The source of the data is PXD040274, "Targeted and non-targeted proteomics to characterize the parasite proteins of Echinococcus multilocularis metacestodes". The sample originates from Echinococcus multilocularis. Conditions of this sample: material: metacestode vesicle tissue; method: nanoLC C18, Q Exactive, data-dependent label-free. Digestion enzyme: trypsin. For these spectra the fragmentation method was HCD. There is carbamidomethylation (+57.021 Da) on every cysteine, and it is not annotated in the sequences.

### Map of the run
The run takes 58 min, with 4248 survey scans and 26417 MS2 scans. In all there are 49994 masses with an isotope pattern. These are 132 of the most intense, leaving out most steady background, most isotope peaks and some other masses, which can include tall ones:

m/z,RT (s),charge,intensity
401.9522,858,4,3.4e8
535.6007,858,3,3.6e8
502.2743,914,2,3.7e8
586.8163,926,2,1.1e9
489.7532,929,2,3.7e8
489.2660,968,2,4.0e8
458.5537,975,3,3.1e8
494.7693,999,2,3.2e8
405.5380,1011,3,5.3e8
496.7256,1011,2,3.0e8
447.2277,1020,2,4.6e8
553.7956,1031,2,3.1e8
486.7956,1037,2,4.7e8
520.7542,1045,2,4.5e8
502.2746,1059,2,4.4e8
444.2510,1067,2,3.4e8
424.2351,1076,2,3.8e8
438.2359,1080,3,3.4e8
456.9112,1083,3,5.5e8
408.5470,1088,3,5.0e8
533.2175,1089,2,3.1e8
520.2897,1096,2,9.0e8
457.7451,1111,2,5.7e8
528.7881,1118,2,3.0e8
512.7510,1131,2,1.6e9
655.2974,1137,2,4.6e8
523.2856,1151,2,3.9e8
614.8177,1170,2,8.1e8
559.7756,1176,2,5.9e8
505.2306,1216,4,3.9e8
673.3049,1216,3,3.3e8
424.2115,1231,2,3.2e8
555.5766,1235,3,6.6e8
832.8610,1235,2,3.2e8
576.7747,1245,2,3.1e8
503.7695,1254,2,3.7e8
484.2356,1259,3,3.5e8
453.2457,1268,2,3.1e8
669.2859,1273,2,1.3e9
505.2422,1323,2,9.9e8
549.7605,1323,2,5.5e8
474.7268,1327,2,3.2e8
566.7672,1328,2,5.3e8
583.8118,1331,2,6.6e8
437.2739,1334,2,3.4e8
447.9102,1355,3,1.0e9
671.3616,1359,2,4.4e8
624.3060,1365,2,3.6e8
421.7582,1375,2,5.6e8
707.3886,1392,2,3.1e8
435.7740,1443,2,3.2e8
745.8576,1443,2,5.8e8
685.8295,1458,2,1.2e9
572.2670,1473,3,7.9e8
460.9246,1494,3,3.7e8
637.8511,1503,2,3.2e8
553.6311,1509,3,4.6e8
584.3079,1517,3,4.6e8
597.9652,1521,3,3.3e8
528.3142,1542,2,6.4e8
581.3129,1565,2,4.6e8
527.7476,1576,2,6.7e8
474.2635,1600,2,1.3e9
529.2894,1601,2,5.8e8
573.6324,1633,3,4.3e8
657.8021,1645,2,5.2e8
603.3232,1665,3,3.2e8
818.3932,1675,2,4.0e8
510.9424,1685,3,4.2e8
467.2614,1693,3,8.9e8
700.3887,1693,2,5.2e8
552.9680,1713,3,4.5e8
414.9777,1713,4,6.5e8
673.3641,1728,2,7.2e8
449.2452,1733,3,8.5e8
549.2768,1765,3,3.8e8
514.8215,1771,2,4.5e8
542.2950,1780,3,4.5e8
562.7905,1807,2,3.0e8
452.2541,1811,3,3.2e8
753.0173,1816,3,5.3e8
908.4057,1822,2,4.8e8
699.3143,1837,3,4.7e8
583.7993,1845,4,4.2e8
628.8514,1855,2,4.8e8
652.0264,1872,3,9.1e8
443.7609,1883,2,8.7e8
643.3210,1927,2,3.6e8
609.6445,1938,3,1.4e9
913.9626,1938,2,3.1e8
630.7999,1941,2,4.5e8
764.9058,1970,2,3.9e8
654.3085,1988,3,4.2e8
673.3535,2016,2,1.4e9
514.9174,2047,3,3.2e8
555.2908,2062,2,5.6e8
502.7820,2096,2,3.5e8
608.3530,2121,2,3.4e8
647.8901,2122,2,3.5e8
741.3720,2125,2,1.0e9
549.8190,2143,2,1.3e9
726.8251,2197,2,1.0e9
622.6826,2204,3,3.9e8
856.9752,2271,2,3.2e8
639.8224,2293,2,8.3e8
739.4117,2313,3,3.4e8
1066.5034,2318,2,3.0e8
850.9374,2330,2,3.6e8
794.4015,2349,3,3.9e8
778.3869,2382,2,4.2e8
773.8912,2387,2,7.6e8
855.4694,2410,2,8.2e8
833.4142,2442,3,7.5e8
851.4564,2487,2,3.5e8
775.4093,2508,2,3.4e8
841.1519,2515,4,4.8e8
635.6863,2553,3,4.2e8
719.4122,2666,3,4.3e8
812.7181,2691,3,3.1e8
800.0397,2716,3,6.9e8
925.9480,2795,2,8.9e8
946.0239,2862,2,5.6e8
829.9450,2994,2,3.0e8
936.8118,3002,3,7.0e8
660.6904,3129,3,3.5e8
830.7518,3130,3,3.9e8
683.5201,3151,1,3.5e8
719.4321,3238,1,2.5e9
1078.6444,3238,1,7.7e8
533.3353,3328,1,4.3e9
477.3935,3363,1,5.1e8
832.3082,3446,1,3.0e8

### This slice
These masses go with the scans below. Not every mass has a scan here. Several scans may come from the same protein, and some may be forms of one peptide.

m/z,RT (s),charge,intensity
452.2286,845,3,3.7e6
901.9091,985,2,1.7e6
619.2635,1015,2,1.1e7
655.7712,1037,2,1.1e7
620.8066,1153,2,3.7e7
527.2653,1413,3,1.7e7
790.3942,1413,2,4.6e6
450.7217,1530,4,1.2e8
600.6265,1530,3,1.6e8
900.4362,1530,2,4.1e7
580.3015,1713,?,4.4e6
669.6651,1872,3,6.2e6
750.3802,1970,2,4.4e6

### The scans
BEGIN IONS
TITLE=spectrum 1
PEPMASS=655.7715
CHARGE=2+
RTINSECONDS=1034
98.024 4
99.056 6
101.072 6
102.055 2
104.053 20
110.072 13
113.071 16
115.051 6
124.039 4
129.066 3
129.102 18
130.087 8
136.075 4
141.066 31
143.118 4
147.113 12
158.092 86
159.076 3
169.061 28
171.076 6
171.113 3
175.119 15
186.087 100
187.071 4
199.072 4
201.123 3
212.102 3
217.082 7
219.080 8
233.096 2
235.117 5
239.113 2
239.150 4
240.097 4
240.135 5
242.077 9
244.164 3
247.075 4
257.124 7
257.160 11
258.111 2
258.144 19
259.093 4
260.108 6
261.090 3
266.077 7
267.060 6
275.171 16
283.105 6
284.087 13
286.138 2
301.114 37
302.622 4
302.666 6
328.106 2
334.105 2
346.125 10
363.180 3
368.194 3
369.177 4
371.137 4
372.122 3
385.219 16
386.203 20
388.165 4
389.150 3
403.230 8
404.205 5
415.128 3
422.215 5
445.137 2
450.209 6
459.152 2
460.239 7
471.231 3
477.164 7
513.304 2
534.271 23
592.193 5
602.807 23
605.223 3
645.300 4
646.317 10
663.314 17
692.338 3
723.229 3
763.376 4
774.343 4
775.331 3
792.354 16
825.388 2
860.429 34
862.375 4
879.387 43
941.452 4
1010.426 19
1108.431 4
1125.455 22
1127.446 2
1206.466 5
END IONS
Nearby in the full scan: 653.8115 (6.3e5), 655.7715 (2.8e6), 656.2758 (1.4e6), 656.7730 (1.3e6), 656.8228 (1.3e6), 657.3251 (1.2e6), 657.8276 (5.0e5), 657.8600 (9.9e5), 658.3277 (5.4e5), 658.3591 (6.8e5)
Matched peaks:
- y1, 147.113
- y2, 275.171
- y3, 403.230
- y4, 534.271
- y5, 663.314
- y6, 792.354
- y7, 879.387
- y8, 1010.426
- y9, 1125.455
- b2, 186.087
- b3, 301.114
- y1-H2O, 129.102
- y1-NH3, 130.087
- y2-H2O, 257.160
- y2-NH3, 258.144
- y3-H2O, 385.219
- y3-NH3, 386.203
- y5-H2O, 645.300
- y6-H2O, 774.343
- y6-NH3, 775.331
- y6-NH3++, 388.165
- y9-NH3, 1108.431
- b2-NH3, 169.061
- b3-H2O, 283.105
- b3-NH3, 284.087
- b4-NH3, 415.128
- a2, 158.092
- internal AD-CO, 159.076
- internal AD, 187.071
- internal SE-H2O, 199.072
- internal SE, 217.082
- internal MS, 219.080
- internal EM-CO, 233.096
- internal DM, 247.075
- internal QQ, 257.124
- internal EE, 259.093
- internal MQ, 260.108
- internal EM, 261.090
- internal DMS, 334.105
- internal SEE, 346.125
- internal EMQ-H2O, 371.137
- internal EMQ, 389.150
- internal MSEE, 477.164
- Q immonium, 101.072
- E immonium, 102.055
- M immonium, 104.053
Peptide: NADMSEEMQQK
Assignment confidence: firm, 99%
Alternatives: none found

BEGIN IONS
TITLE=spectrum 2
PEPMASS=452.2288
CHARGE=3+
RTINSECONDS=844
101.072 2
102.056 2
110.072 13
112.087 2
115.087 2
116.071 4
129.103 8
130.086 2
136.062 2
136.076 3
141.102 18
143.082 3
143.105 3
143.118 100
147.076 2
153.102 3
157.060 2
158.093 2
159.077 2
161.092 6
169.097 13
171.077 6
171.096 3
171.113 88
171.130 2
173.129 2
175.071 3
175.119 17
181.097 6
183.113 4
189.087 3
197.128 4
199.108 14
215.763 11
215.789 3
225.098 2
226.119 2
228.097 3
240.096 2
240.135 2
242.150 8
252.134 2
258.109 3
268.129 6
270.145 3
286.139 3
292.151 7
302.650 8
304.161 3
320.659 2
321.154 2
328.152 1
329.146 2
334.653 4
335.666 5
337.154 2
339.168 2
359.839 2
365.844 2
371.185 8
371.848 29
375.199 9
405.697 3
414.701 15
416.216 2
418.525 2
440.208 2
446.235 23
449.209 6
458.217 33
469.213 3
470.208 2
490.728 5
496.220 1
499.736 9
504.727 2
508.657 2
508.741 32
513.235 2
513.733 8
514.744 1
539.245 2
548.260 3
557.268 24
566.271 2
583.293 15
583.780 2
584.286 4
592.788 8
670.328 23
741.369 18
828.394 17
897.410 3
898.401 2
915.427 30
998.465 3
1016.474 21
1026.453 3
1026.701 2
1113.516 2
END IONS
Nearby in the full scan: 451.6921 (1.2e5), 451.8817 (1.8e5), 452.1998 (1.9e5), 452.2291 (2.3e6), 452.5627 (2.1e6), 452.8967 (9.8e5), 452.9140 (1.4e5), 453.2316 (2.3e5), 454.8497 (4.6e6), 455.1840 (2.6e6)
Matched peaks:
- y1, 175.119
- y2, 304.161
- y3, 375.199
- y4, 446.235
- y5, 583.293
- y5++, 292.151
- y6, 670.328
- y6++, 335.666
- y7, 741.369
- y7++, 371.185
- y8, 828.394
- y8++, 414.701
- y9, 915.427
- y9++, 458.217
- y10, 1016.474
- y10++, 508.741
- y11++, 557.268
- y11+++, 371.848
- y12++, 592.788
- b2, 171.113
- b3, 242.150
- y1-NH3, 158.093
- y5-NH3, 566.271
- y8-H2O++, 405.697
- y9-H2O, 897.410
- y9-NH3, 898.401
- y9-H2O++, 449.209
- y10-H2O, 998.465
- y10-H2O++, 499.736
- y11-H2O++, 548.260
- y12-H2O++, 583.780
- b2-H2O, 153.102
- a2, 143.118
- internal AA-CO, 115.087
- internal AP-CO, 141.102
- internal AA, 143.082
- internal SS-CO, 147.076
- internal SS-H2O, 157.060
- internal SA, 159.077
- internal TS-CO, 161.092
- internal AP, 169.097
- internal TS-H2O, 171.077
- internal SS, 175.071
- internal PT-H2O, 181.097
- internal TS, 189.087
- internal PT, 199.108
- internal SH, 225.098
- internal APT-H2O, 252.134
- internal PTS-H2O, 268.129
- internal APT, 270.145
- internal PTS, 286.139
- E immonium, 102.056
- H immonium, 110.072
- R-NH3 immonium, 112.087
Peptide: AVAPTSSASHAAER
Assignment confidence: firm, 99%
Alternatives: none found

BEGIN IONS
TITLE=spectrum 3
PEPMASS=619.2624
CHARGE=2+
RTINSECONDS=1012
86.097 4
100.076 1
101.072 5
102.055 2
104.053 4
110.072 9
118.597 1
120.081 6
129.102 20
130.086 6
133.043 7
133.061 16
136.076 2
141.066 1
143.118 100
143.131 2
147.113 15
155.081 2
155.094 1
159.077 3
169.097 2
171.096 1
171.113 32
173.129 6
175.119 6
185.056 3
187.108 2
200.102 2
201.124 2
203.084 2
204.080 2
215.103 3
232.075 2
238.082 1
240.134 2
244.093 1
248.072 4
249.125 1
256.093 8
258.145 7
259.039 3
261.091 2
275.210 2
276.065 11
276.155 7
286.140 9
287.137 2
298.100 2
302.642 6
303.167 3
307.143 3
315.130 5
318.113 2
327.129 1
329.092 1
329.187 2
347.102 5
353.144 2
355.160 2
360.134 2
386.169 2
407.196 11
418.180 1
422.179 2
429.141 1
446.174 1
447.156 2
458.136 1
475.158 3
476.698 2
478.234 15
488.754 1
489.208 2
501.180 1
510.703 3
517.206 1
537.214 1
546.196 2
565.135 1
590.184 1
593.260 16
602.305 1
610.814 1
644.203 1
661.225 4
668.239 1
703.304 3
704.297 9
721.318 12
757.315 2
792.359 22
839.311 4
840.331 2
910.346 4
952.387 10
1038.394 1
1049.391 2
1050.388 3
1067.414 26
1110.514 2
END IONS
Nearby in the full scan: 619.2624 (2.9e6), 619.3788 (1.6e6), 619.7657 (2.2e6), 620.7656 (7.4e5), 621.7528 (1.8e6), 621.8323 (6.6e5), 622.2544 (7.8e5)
Matched peaks:
- y1, 147.113
- y2, 276.155
- y3, 407.196
- y4, 478.234
- y5, 593.260
- y6, 721.318
- y7, 792.359
- y8, 952.387
- y8++, 476.698
- y9, 1067.414
- b2, 171.113
- b3, 286.140
- b4, 446.174
- b5, 517.206
- y1-H2O, 129.102
- y1-NH3, 130.086
- y6-H2O, 703.304
- y6-NH3, 704.297
- y9-NH3, 1050.388
- a2, 143.118
- a3, 258.145
- internal VD-CO, 187.108
- internal AQ, 200.102
- internal AM, 203.084
- internal CA-CO, 204.080
- internal VD, 215.103
- internal CA, 232.075
- internal QD, 244.093
- internal DC-CO, 248.072
- internal ME, 261.091
- internal DC, 276.065
- internal AQD, 315.130
- internal DAM, 318.113
- internal DCA, 347.102
- internal CAQ, 360.134
- internal AQDA, 386.169
- internal DAME, 447.156
- internal DCAQ, 475.158
- Q immonium, 101.072
- E immonium, 102.055
- M immonium, 104.053
- C(cam) immonium, 133.043
Peptide: AVDCAQDAMEK
Assignment confidence: firm, 99%
Alternatives: none found

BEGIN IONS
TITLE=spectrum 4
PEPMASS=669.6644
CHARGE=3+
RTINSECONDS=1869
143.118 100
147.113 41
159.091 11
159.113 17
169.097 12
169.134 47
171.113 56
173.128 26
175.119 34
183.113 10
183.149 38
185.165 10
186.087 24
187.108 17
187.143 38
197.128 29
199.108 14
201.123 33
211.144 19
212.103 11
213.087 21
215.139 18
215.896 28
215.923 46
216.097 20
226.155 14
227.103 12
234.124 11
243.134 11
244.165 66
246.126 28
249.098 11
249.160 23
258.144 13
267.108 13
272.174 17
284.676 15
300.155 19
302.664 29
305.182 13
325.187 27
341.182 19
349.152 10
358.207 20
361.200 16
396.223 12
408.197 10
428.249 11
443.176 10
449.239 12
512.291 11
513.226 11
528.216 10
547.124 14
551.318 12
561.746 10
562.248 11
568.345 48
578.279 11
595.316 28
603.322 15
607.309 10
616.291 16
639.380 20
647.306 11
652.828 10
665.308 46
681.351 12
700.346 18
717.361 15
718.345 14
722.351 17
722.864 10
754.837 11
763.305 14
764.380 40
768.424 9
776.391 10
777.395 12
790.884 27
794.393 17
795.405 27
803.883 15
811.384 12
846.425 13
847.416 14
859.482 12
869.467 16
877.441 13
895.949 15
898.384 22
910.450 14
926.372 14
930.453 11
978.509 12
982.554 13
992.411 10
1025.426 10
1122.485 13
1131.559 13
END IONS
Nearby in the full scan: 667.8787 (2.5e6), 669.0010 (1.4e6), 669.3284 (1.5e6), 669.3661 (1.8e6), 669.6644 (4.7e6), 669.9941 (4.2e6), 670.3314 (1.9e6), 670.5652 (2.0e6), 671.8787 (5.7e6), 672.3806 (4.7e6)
Matched peaks:
- y1, 175.119
- y6++, 396.223
- y10++, 595.316
- y11++, 652.828
- y12++, 717.361
- y13++, 790.884
- y14++, 847.416
- y15++, 895.949
- y4-NH3, 512.291
Peptide: SQ(deam)PIFEDAPTEYVPTRR
Assignment confidence: tentative, 50%
Alternatives: SQPIFEDAPTEYVPTRR with an M+1 precursor (tentative, 40%)

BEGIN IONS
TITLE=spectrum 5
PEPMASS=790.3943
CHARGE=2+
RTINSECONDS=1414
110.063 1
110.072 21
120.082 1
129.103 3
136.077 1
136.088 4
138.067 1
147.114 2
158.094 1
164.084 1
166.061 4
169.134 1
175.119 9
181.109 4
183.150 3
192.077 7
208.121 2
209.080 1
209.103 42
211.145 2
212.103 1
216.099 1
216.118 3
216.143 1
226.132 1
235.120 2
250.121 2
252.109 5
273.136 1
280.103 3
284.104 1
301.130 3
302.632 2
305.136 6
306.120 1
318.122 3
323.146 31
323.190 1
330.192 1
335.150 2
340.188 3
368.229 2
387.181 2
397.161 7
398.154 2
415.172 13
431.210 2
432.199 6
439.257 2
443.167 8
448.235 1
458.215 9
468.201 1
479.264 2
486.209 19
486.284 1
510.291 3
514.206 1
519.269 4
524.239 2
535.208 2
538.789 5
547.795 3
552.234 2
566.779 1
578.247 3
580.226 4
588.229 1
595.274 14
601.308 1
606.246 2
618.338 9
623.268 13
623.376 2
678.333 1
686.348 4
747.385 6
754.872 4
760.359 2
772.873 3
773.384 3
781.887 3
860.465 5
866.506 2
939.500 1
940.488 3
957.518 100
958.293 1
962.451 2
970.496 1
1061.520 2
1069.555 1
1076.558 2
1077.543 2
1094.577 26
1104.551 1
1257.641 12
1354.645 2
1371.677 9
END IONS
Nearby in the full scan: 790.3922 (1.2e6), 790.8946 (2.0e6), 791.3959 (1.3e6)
Matched peaks:
- y1, 175.119
- y2, 335.150
- y3, 448.235
- y4, 519.269
- y5, 618.338
- y6, 747.385
- y7, 860.465
- y8, 957.518
- y8++, 479.264
- y9, 1094.577
- y9++, 547.795
- y10, 1257.641
- y11, 1371.677
- y11++, 686.348
- y12++, 754.872
- b2, 209.103
- b3, 323.146
- b4, 486.209
- b5, 623.268
- b8, 962.451
- b9, 1061.520
- b10++, 566.779
- y1-NH3, 158.094
- y2-NH3, 318.122
- y3-NH3, 431.210
- y5-NH3, 601.308
- y8-H2O, 939.500
- y8-NH3, 940.488
- y9-H2O, 1076.558
- y9-NH3, 1077.543
- y9-H2O++, 538.789
- y11-NH3, 1354.645
- b3-H2O, 305.136
- b3-NH3, 306.120
- b4-H2O, 468.201
- b5-NH3, 606.246
- a2, 181.109
- a4, 458.215
- a5, 595.274
- parent-NH3++, 781.887
- internal PI-CO, 183.150
- internal PI, 211.145
- internal HP, 235.120
- internal HN, 252.109
- internal YH-CO, 273.136
- internal YH, 301.130
- internal PIE, 340.188
- internal HNY, 415.172
- internal PIEV, 439.257
- internal PIEVA, 510.291
- internal HNYH, 552.234
- internal PIEVAL, 623.376
- H immonium, 110.072
- Y immonium, 136.077
Peptide: AHNYHPIEVALCR
Assignment confidence: firm, 99%
Alternatives: none found

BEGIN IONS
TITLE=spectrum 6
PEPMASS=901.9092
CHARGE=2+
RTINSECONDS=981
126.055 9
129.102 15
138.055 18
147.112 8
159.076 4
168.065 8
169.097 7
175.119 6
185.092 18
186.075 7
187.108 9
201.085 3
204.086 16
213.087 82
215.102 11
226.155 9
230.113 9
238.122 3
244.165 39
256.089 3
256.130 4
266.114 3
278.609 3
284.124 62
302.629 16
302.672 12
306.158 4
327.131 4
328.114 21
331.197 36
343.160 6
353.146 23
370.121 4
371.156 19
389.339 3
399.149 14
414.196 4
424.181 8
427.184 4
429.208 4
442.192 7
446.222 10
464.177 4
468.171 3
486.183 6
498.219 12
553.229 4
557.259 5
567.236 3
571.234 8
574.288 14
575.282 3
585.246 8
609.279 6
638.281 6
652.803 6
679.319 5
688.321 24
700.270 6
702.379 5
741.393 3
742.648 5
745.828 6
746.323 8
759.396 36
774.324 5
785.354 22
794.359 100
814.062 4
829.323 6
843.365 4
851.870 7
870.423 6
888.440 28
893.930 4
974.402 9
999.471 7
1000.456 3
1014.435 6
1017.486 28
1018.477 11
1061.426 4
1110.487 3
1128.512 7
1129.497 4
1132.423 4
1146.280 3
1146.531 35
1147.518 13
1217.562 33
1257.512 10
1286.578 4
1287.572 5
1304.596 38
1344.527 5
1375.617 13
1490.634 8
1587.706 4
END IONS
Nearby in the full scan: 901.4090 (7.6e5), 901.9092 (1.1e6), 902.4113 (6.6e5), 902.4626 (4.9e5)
Matched peaks: nothing assigned
Peptide: none found

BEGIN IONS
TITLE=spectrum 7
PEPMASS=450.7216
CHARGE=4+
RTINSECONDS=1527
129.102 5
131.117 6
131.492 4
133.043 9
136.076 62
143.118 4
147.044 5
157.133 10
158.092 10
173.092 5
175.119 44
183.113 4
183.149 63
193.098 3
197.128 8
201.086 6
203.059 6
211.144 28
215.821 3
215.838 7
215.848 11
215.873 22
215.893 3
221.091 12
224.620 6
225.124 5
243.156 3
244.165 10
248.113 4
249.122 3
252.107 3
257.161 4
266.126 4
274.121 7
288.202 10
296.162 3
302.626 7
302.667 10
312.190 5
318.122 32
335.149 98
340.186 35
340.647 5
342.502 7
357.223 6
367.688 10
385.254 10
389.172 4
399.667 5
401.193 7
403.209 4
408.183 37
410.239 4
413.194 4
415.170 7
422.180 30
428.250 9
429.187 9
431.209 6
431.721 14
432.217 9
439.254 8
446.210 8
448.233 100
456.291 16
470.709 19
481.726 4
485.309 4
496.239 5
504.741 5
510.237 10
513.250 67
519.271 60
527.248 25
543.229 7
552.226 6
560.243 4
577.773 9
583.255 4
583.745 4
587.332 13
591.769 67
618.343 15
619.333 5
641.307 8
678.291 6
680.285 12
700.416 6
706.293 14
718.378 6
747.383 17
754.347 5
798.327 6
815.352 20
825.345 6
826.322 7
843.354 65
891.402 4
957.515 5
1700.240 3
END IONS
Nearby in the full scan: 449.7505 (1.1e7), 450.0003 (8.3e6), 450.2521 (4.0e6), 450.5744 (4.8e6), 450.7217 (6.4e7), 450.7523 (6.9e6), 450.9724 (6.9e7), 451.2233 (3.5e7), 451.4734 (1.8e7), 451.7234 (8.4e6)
Against scan 5, this peptide measures about 220.08 Da heavier. Shared peaks include that scan's y1, y2, y3, y4, y5, y6 and y8. Moved by the same mass: scan 5's b2 to 429.187 (b4 here), b3 to 543.229 (b5 here), b4 to 706.293 (b6 here), b5 to 843.354 (b7 here).
Matched peaks:
- y1, 175.119
- y2, 335.149
- y3, 448.233
- y3++, 224.620
- y4, 519.271
- y5, 618.343
- y6, 747.383
- y8, 957.515
- b2, 221.091
- b4, 429.187
- b5, 543.229
- b6, 706.293
- b7, 843.354
- b7++, 422.180
- b8++, 470.709
- b9++, 527.248
- b10++, 591.769
- b11++, 641.307
- y1-NH3, 158.092
- y2-NH3, 318.122
- y3-NH3, 431.209
- b3-H2O, 274.121
- b7-H2O, 825.345
- b7-NH3, 826.322
- b10-NH3++, 583.255
- a2, 193.098
- a4, 401.193
- a7, 815.352
- internal PI-CO, 183.149
- internal PI, 211.144
- internal HN, 252.107
- internal GAH, 266.126
- internal PIE, 340.186
- internal HNY, 415.170
- internal PIEV, 439.254
- C(cam) immonium, 133.043
- Y immonium, 136.076
Peptide: YGAHNYHPIEVALCR
Assignment confidence: firm, 99%
Alternatives: none found

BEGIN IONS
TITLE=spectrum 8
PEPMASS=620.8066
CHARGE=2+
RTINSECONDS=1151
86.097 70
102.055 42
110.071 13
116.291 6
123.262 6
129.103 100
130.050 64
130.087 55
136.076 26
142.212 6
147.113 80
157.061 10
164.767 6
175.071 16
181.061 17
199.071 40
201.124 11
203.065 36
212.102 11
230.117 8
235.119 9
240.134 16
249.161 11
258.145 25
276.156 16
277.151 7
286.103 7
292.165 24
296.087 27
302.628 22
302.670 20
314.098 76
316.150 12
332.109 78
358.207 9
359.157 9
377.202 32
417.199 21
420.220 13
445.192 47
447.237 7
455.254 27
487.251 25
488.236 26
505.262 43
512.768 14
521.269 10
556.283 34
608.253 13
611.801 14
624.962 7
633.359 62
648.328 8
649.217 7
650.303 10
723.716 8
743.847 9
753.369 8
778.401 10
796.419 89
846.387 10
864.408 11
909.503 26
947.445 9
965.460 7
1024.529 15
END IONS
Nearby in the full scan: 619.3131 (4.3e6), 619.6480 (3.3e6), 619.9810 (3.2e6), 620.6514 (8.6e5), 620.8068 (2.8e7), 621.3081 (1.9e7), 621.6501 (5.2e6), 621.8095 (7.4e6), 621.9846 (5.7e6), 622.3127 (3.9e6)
Matched peaks:
- y1, 147.113
- y2, 276.156
- y3, 377.202
- y4, 505.262
- y5, 633.359
- y6, 796.419
- y7, 909.503
- y7++, 455.254
- y8, 1024.529
- y8++, 512.768
- y9++, 556.283
- b1, 130.050
- b3, 332.109
- b4, 445.192
- b5, 608.253
- b7, 864.408
- b8, 965.460
- y1-H2O, 129.103
- y1-NH3, 130.087
- y2-H2O, 258.145
- y4-H2O, 487.251
- y4-NH3, 488.236
- y6-H2O, 778.401
- b2-H2O, 199.071
- b3-H2O, 314.098
- b8-H2O, 947.445
- a1, 102.055
- a4, 417.199
- parent-H2O++, 611.801
- internal SD-CO, 175.071
- internal SD, 203.065
- internal YK, 292.165
- internal SDL, 316.150
- internal KQT, 358.207
- internal QTE, 359.157
- internal YKQT, 521.269
- L/I immonium, 86.097
- Y immonium, 136.076
Peptide: (ac)-SSDLYKQTEK
Assignment confidence: firm, 99%
Alternatives: none found

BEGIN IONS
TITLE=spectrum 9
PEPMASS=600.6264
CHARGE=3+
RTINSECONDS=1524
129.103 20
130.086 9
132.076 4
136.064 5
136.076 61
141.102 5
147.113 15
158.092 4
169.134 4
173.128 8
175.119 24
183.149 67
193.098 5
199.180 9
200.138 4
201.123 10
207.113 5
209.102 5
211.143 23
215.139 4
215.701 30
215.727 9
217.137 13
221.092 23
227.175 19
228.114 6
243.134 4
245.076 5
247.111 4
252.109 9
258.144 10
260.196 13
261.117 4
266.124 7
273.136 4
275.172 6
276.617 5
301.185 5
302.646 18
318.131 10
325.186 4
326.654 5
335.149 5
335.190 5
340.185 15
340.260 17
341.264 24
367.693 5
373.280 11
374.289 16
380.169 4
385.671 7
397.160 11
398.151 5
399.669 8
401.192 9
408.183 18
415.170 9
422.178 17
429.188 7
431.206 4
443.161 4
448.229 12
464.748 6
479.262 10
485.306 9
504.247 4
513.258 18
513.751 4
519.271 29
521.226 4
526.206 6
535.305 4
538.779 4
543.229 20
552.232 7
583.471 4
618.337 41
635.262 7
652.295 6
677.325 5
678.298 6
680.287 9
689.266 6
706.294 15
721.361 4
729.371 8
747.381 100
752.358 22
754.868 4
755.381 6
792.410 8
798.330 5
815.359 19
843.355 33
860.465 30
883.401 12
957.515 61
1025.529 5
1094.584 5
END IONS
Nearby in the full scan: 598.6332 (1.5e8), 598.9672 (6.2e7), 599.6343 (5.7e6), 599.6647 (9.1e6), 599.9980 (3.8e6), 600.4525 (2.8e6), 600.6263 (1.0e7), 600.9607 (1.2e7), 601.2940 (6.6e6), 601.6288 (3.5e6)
Same neutral mass as scan 7, in a different charge state and at about the same time. Recurring here: scan 7's b7++, y1, y2, y3, y4, y5, y6 and y8.
Matched peaks:
- y1, 175.119
- y2, 335.149
- y3, 448.229
- y4, 519.271
- y5, 618.337
- y6, 747.381
- y7, 860.465
- y8, 957.515
- y8++, 479.262
- y9, 1094.584
- y12++, 754.868
- b2, 221.092
- b4, 429.188
- b5, 543.229
- b6, 706.294
- b7, 843.355
- b7++, 422.178
- y1-NH3, 158.092
- y3-NH3, 431.206
- y6-H2O, 729.371
- b5-NH3, 526.206
- b6-NH3, 689.266
- a2, 193.098
- a4, 401.192
- a6, 678.298
- a7, 815.359
- internal PI-CO, 183.149
- internal AH, 209.102
- internal PI, 211.143
- internal IE-CO, 215.139
- internal IE, 243.134
- internal HN, 252.109
- internal GAH, 266.124
- internal PIE, 340.185
- internal GAHN, 380.169
- internal HNY, 415.170
- internal HNYH, 552.232
- Y immonium, 136.076
Peptide: YGAHNYHPIEVALCR
Assignment confidence: firm, 99%
Alternatives: none found

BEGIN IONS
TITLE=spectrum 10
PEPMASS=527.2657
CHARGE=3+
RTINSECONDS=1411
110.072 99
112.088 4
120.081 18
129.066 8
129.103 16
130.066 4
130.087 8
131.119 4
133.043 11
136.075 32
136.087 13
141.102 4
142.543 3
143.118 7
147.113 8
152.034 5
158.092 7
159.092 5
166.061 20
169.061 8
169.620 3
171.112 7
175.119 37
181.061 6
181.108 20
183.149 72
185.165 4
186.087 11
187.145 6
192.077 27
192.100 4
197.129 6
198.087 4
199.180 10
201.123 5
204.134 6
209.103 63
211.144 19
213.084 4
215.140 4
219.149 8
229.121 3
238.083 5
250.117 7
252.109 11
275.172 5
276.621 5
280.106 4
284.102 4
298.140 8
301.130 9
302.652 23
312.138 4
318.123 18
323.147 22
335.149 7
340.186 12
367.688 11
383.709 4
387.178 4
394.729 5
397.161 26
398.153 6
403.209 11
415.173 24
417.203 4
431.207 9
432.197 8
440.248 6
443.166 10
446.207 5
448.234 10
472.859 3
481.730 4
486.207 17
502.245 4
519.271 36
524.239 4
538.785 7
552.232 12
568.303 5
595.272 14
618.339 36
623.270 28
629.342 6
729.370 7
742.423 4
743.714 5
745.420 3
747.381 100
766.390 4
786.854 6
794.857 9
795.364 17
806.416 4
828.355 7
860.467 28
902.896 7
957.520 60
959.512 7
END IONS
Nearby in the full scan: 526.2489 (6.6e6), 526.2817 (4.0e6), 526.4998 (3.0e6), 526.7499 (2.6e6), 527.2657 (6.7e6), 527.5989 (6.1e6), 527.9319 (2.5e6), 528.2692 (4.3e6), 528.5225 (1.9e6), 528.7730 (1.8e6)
Same neutral mass as scan 5, at another charge and at about the same time. Recurring here: scan 5's y1, y2, y3, y4, y5, y6, y7 and y8.
Matched peaks:
- y1, 175.119
- y2, 335.149
- y3, 448.234
- y4, 519.271
- y5, 618.339
- y6, 747.381
- y7, 860.467
- y8, 957.520
- b2, 209.103
- b3, 323.147
- b4, 486.207
- b5, 623.270
- b5++, 312.138
- b7++, 417.203
- b8++, 481.730
- y1-NH3, 158.092
- y2-NH3, 318.123
- y3-NH3, 431.207
- y4-NH3, 502.245
- y6-H2O, 729.370
- y9-H2O++, 538.785
- a2, 181.108
- a5, 595.272
- internal VA-CO, 143.118
- internal VA, 171.112
- internal PI-CO, 183.149
- internal EV-CO, 201.123
- internal PI, 211.144
- internal EV, 229.121
- internal HN, 252.109
- internal YH, 301.130
- internal PIE, 340.186
- internal HNY, 415.173
- internal HNYH, 552.232
- H immonium, 110.072
- R-NH3 immonium, 112.088
- C(cam) immonium, 133.043
- Y immonium, 136.075
Peptide: AHNYHPIEVALCR
Assignment confidence: firm, 99%
Alternatives: none found

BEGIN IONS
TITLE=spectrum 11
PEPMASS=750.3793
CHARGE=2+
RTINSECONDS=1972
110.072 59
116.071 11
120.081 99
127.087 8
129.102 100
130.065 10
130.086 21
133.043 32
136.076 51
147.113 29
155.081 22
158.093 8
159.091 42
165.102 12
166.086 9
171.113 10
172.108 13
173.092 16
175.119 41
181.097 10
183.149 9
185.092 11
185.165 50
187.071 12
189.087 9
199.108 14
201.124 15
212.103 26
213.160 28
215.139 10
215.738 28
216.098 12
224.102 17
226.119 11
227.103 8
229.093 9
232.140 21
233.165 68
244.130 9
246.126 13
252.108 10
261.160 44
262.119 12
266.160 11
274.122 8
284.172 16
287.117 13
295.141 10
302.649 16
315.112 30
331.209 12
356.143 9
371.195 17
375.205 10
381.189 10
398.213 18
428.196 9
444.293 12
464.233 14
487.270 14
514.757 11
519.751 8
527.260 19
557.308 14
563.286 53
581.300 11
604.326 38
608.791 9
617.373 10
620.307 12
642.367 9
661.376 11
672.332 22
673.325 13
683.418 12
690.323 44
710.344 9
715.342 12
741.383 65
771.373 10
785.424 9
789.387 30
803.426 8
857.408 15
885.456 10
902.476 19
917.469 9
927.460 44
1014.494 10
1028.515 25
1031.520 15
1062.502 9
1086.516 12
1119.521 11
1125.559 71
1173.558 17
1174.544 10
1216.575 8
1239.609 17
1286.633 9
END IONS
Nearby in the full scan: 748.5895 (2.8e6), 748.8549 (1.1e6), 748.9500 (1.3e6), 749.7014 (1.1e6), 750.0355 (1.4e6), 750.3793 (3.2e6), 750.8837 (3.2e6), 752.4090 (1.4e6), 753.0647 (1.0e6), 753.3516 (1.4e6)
Matched peaks:
- y1, 175.119
- y2, 232.140
- y3, 331.209
- y4, 444.293
- y5, 604.326
- y6, 741.383
- y6++, 371.195
- y7, 927.460
- y7++, 464.233
- y8, 1028.515
- y8++, 514.757
- y9, 1125.559
- y9++, 563.286
- y10, 1239.609
- y10++, 620.307
- b2, 261.160
- b3, 375.205
- y1-NH3, 158.093
- a2, 233.165
- H immonium, 110.072
- F immonium, 120.081
- C(cam) immonium, 133.043
- W immonium, 159.091
Peptide: LFNPTWHCIVGR
Assignment confidence: firm, 99%
Alternatives: none found

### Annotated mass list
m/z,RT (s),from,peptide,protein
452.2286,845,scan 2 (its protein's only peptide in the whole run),AVAPTSSASHAAER,Protein Red (A0A068YKU4) (rests on one peptide)
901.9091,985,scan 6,not assigned,-
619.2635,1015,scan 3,AVDCAQDAMEK,"Dynein light chain 1, cytoplasmic (A0A068YHA5)"
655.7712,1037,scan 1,NADMSEEMQQK,"Dynein light chain 1, cytoplasmic (A0A068YHA5)"
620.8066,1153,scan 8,(ac)-SSDLYKQTEK,Ornithine aminotransferase (U6I0U1)
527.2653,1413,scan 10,AHNYHPIEVALCR,Ornithine aminotransferase (U6I0U1)
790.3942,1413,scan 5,AHNYHPIEVALCR,Ornithine aminotransferase (U6I0U1)
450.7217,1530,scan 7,YGAHNYHPIEVALCR,Ornithine aminotransferase (U6I0U1)
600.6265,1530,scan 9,YGAHNYHPIEVALCR,Ornithine aminotransferase (U6I0U1)
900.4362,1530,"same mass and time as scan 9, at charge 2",YGAHNYHPIEVALCR,Ornithine aminotransferase (U6I0U1)
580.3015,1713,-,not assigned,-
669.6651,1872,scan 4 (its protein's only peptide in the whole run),SQ(deam)PIFEDAPTEYVPTRR (uncertain),Protein Red (A0A068YKU4) (rests on one peptide)
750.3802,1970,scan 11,LFNPTWHCIVGR,"Dynein light chain 1, cytoplasmic (A0A068YHA5)"

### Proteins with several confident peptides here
- Scans 1, 3 and 11: 3 peptides of Dynein light chain 1, cytoplasmic (EmuJ_000941000, A0A068YHA5). These scans cover residues 107-128 and 146-157 of its 186 residues.
- Scans 2 and 4: 2 peptides of Protein Red (EmuJ_001058800, A0A068YKU4). These scans cover residues 160-173 and 364-380 of its 602 residues.
- Scans 5, 7, 8, 9 and 10: 3 peptides of Ornithine aminotransferase (EmuJ_001032200, U6I0U1). These scans cover residues 2-11 and 22-36 of its 412 residues.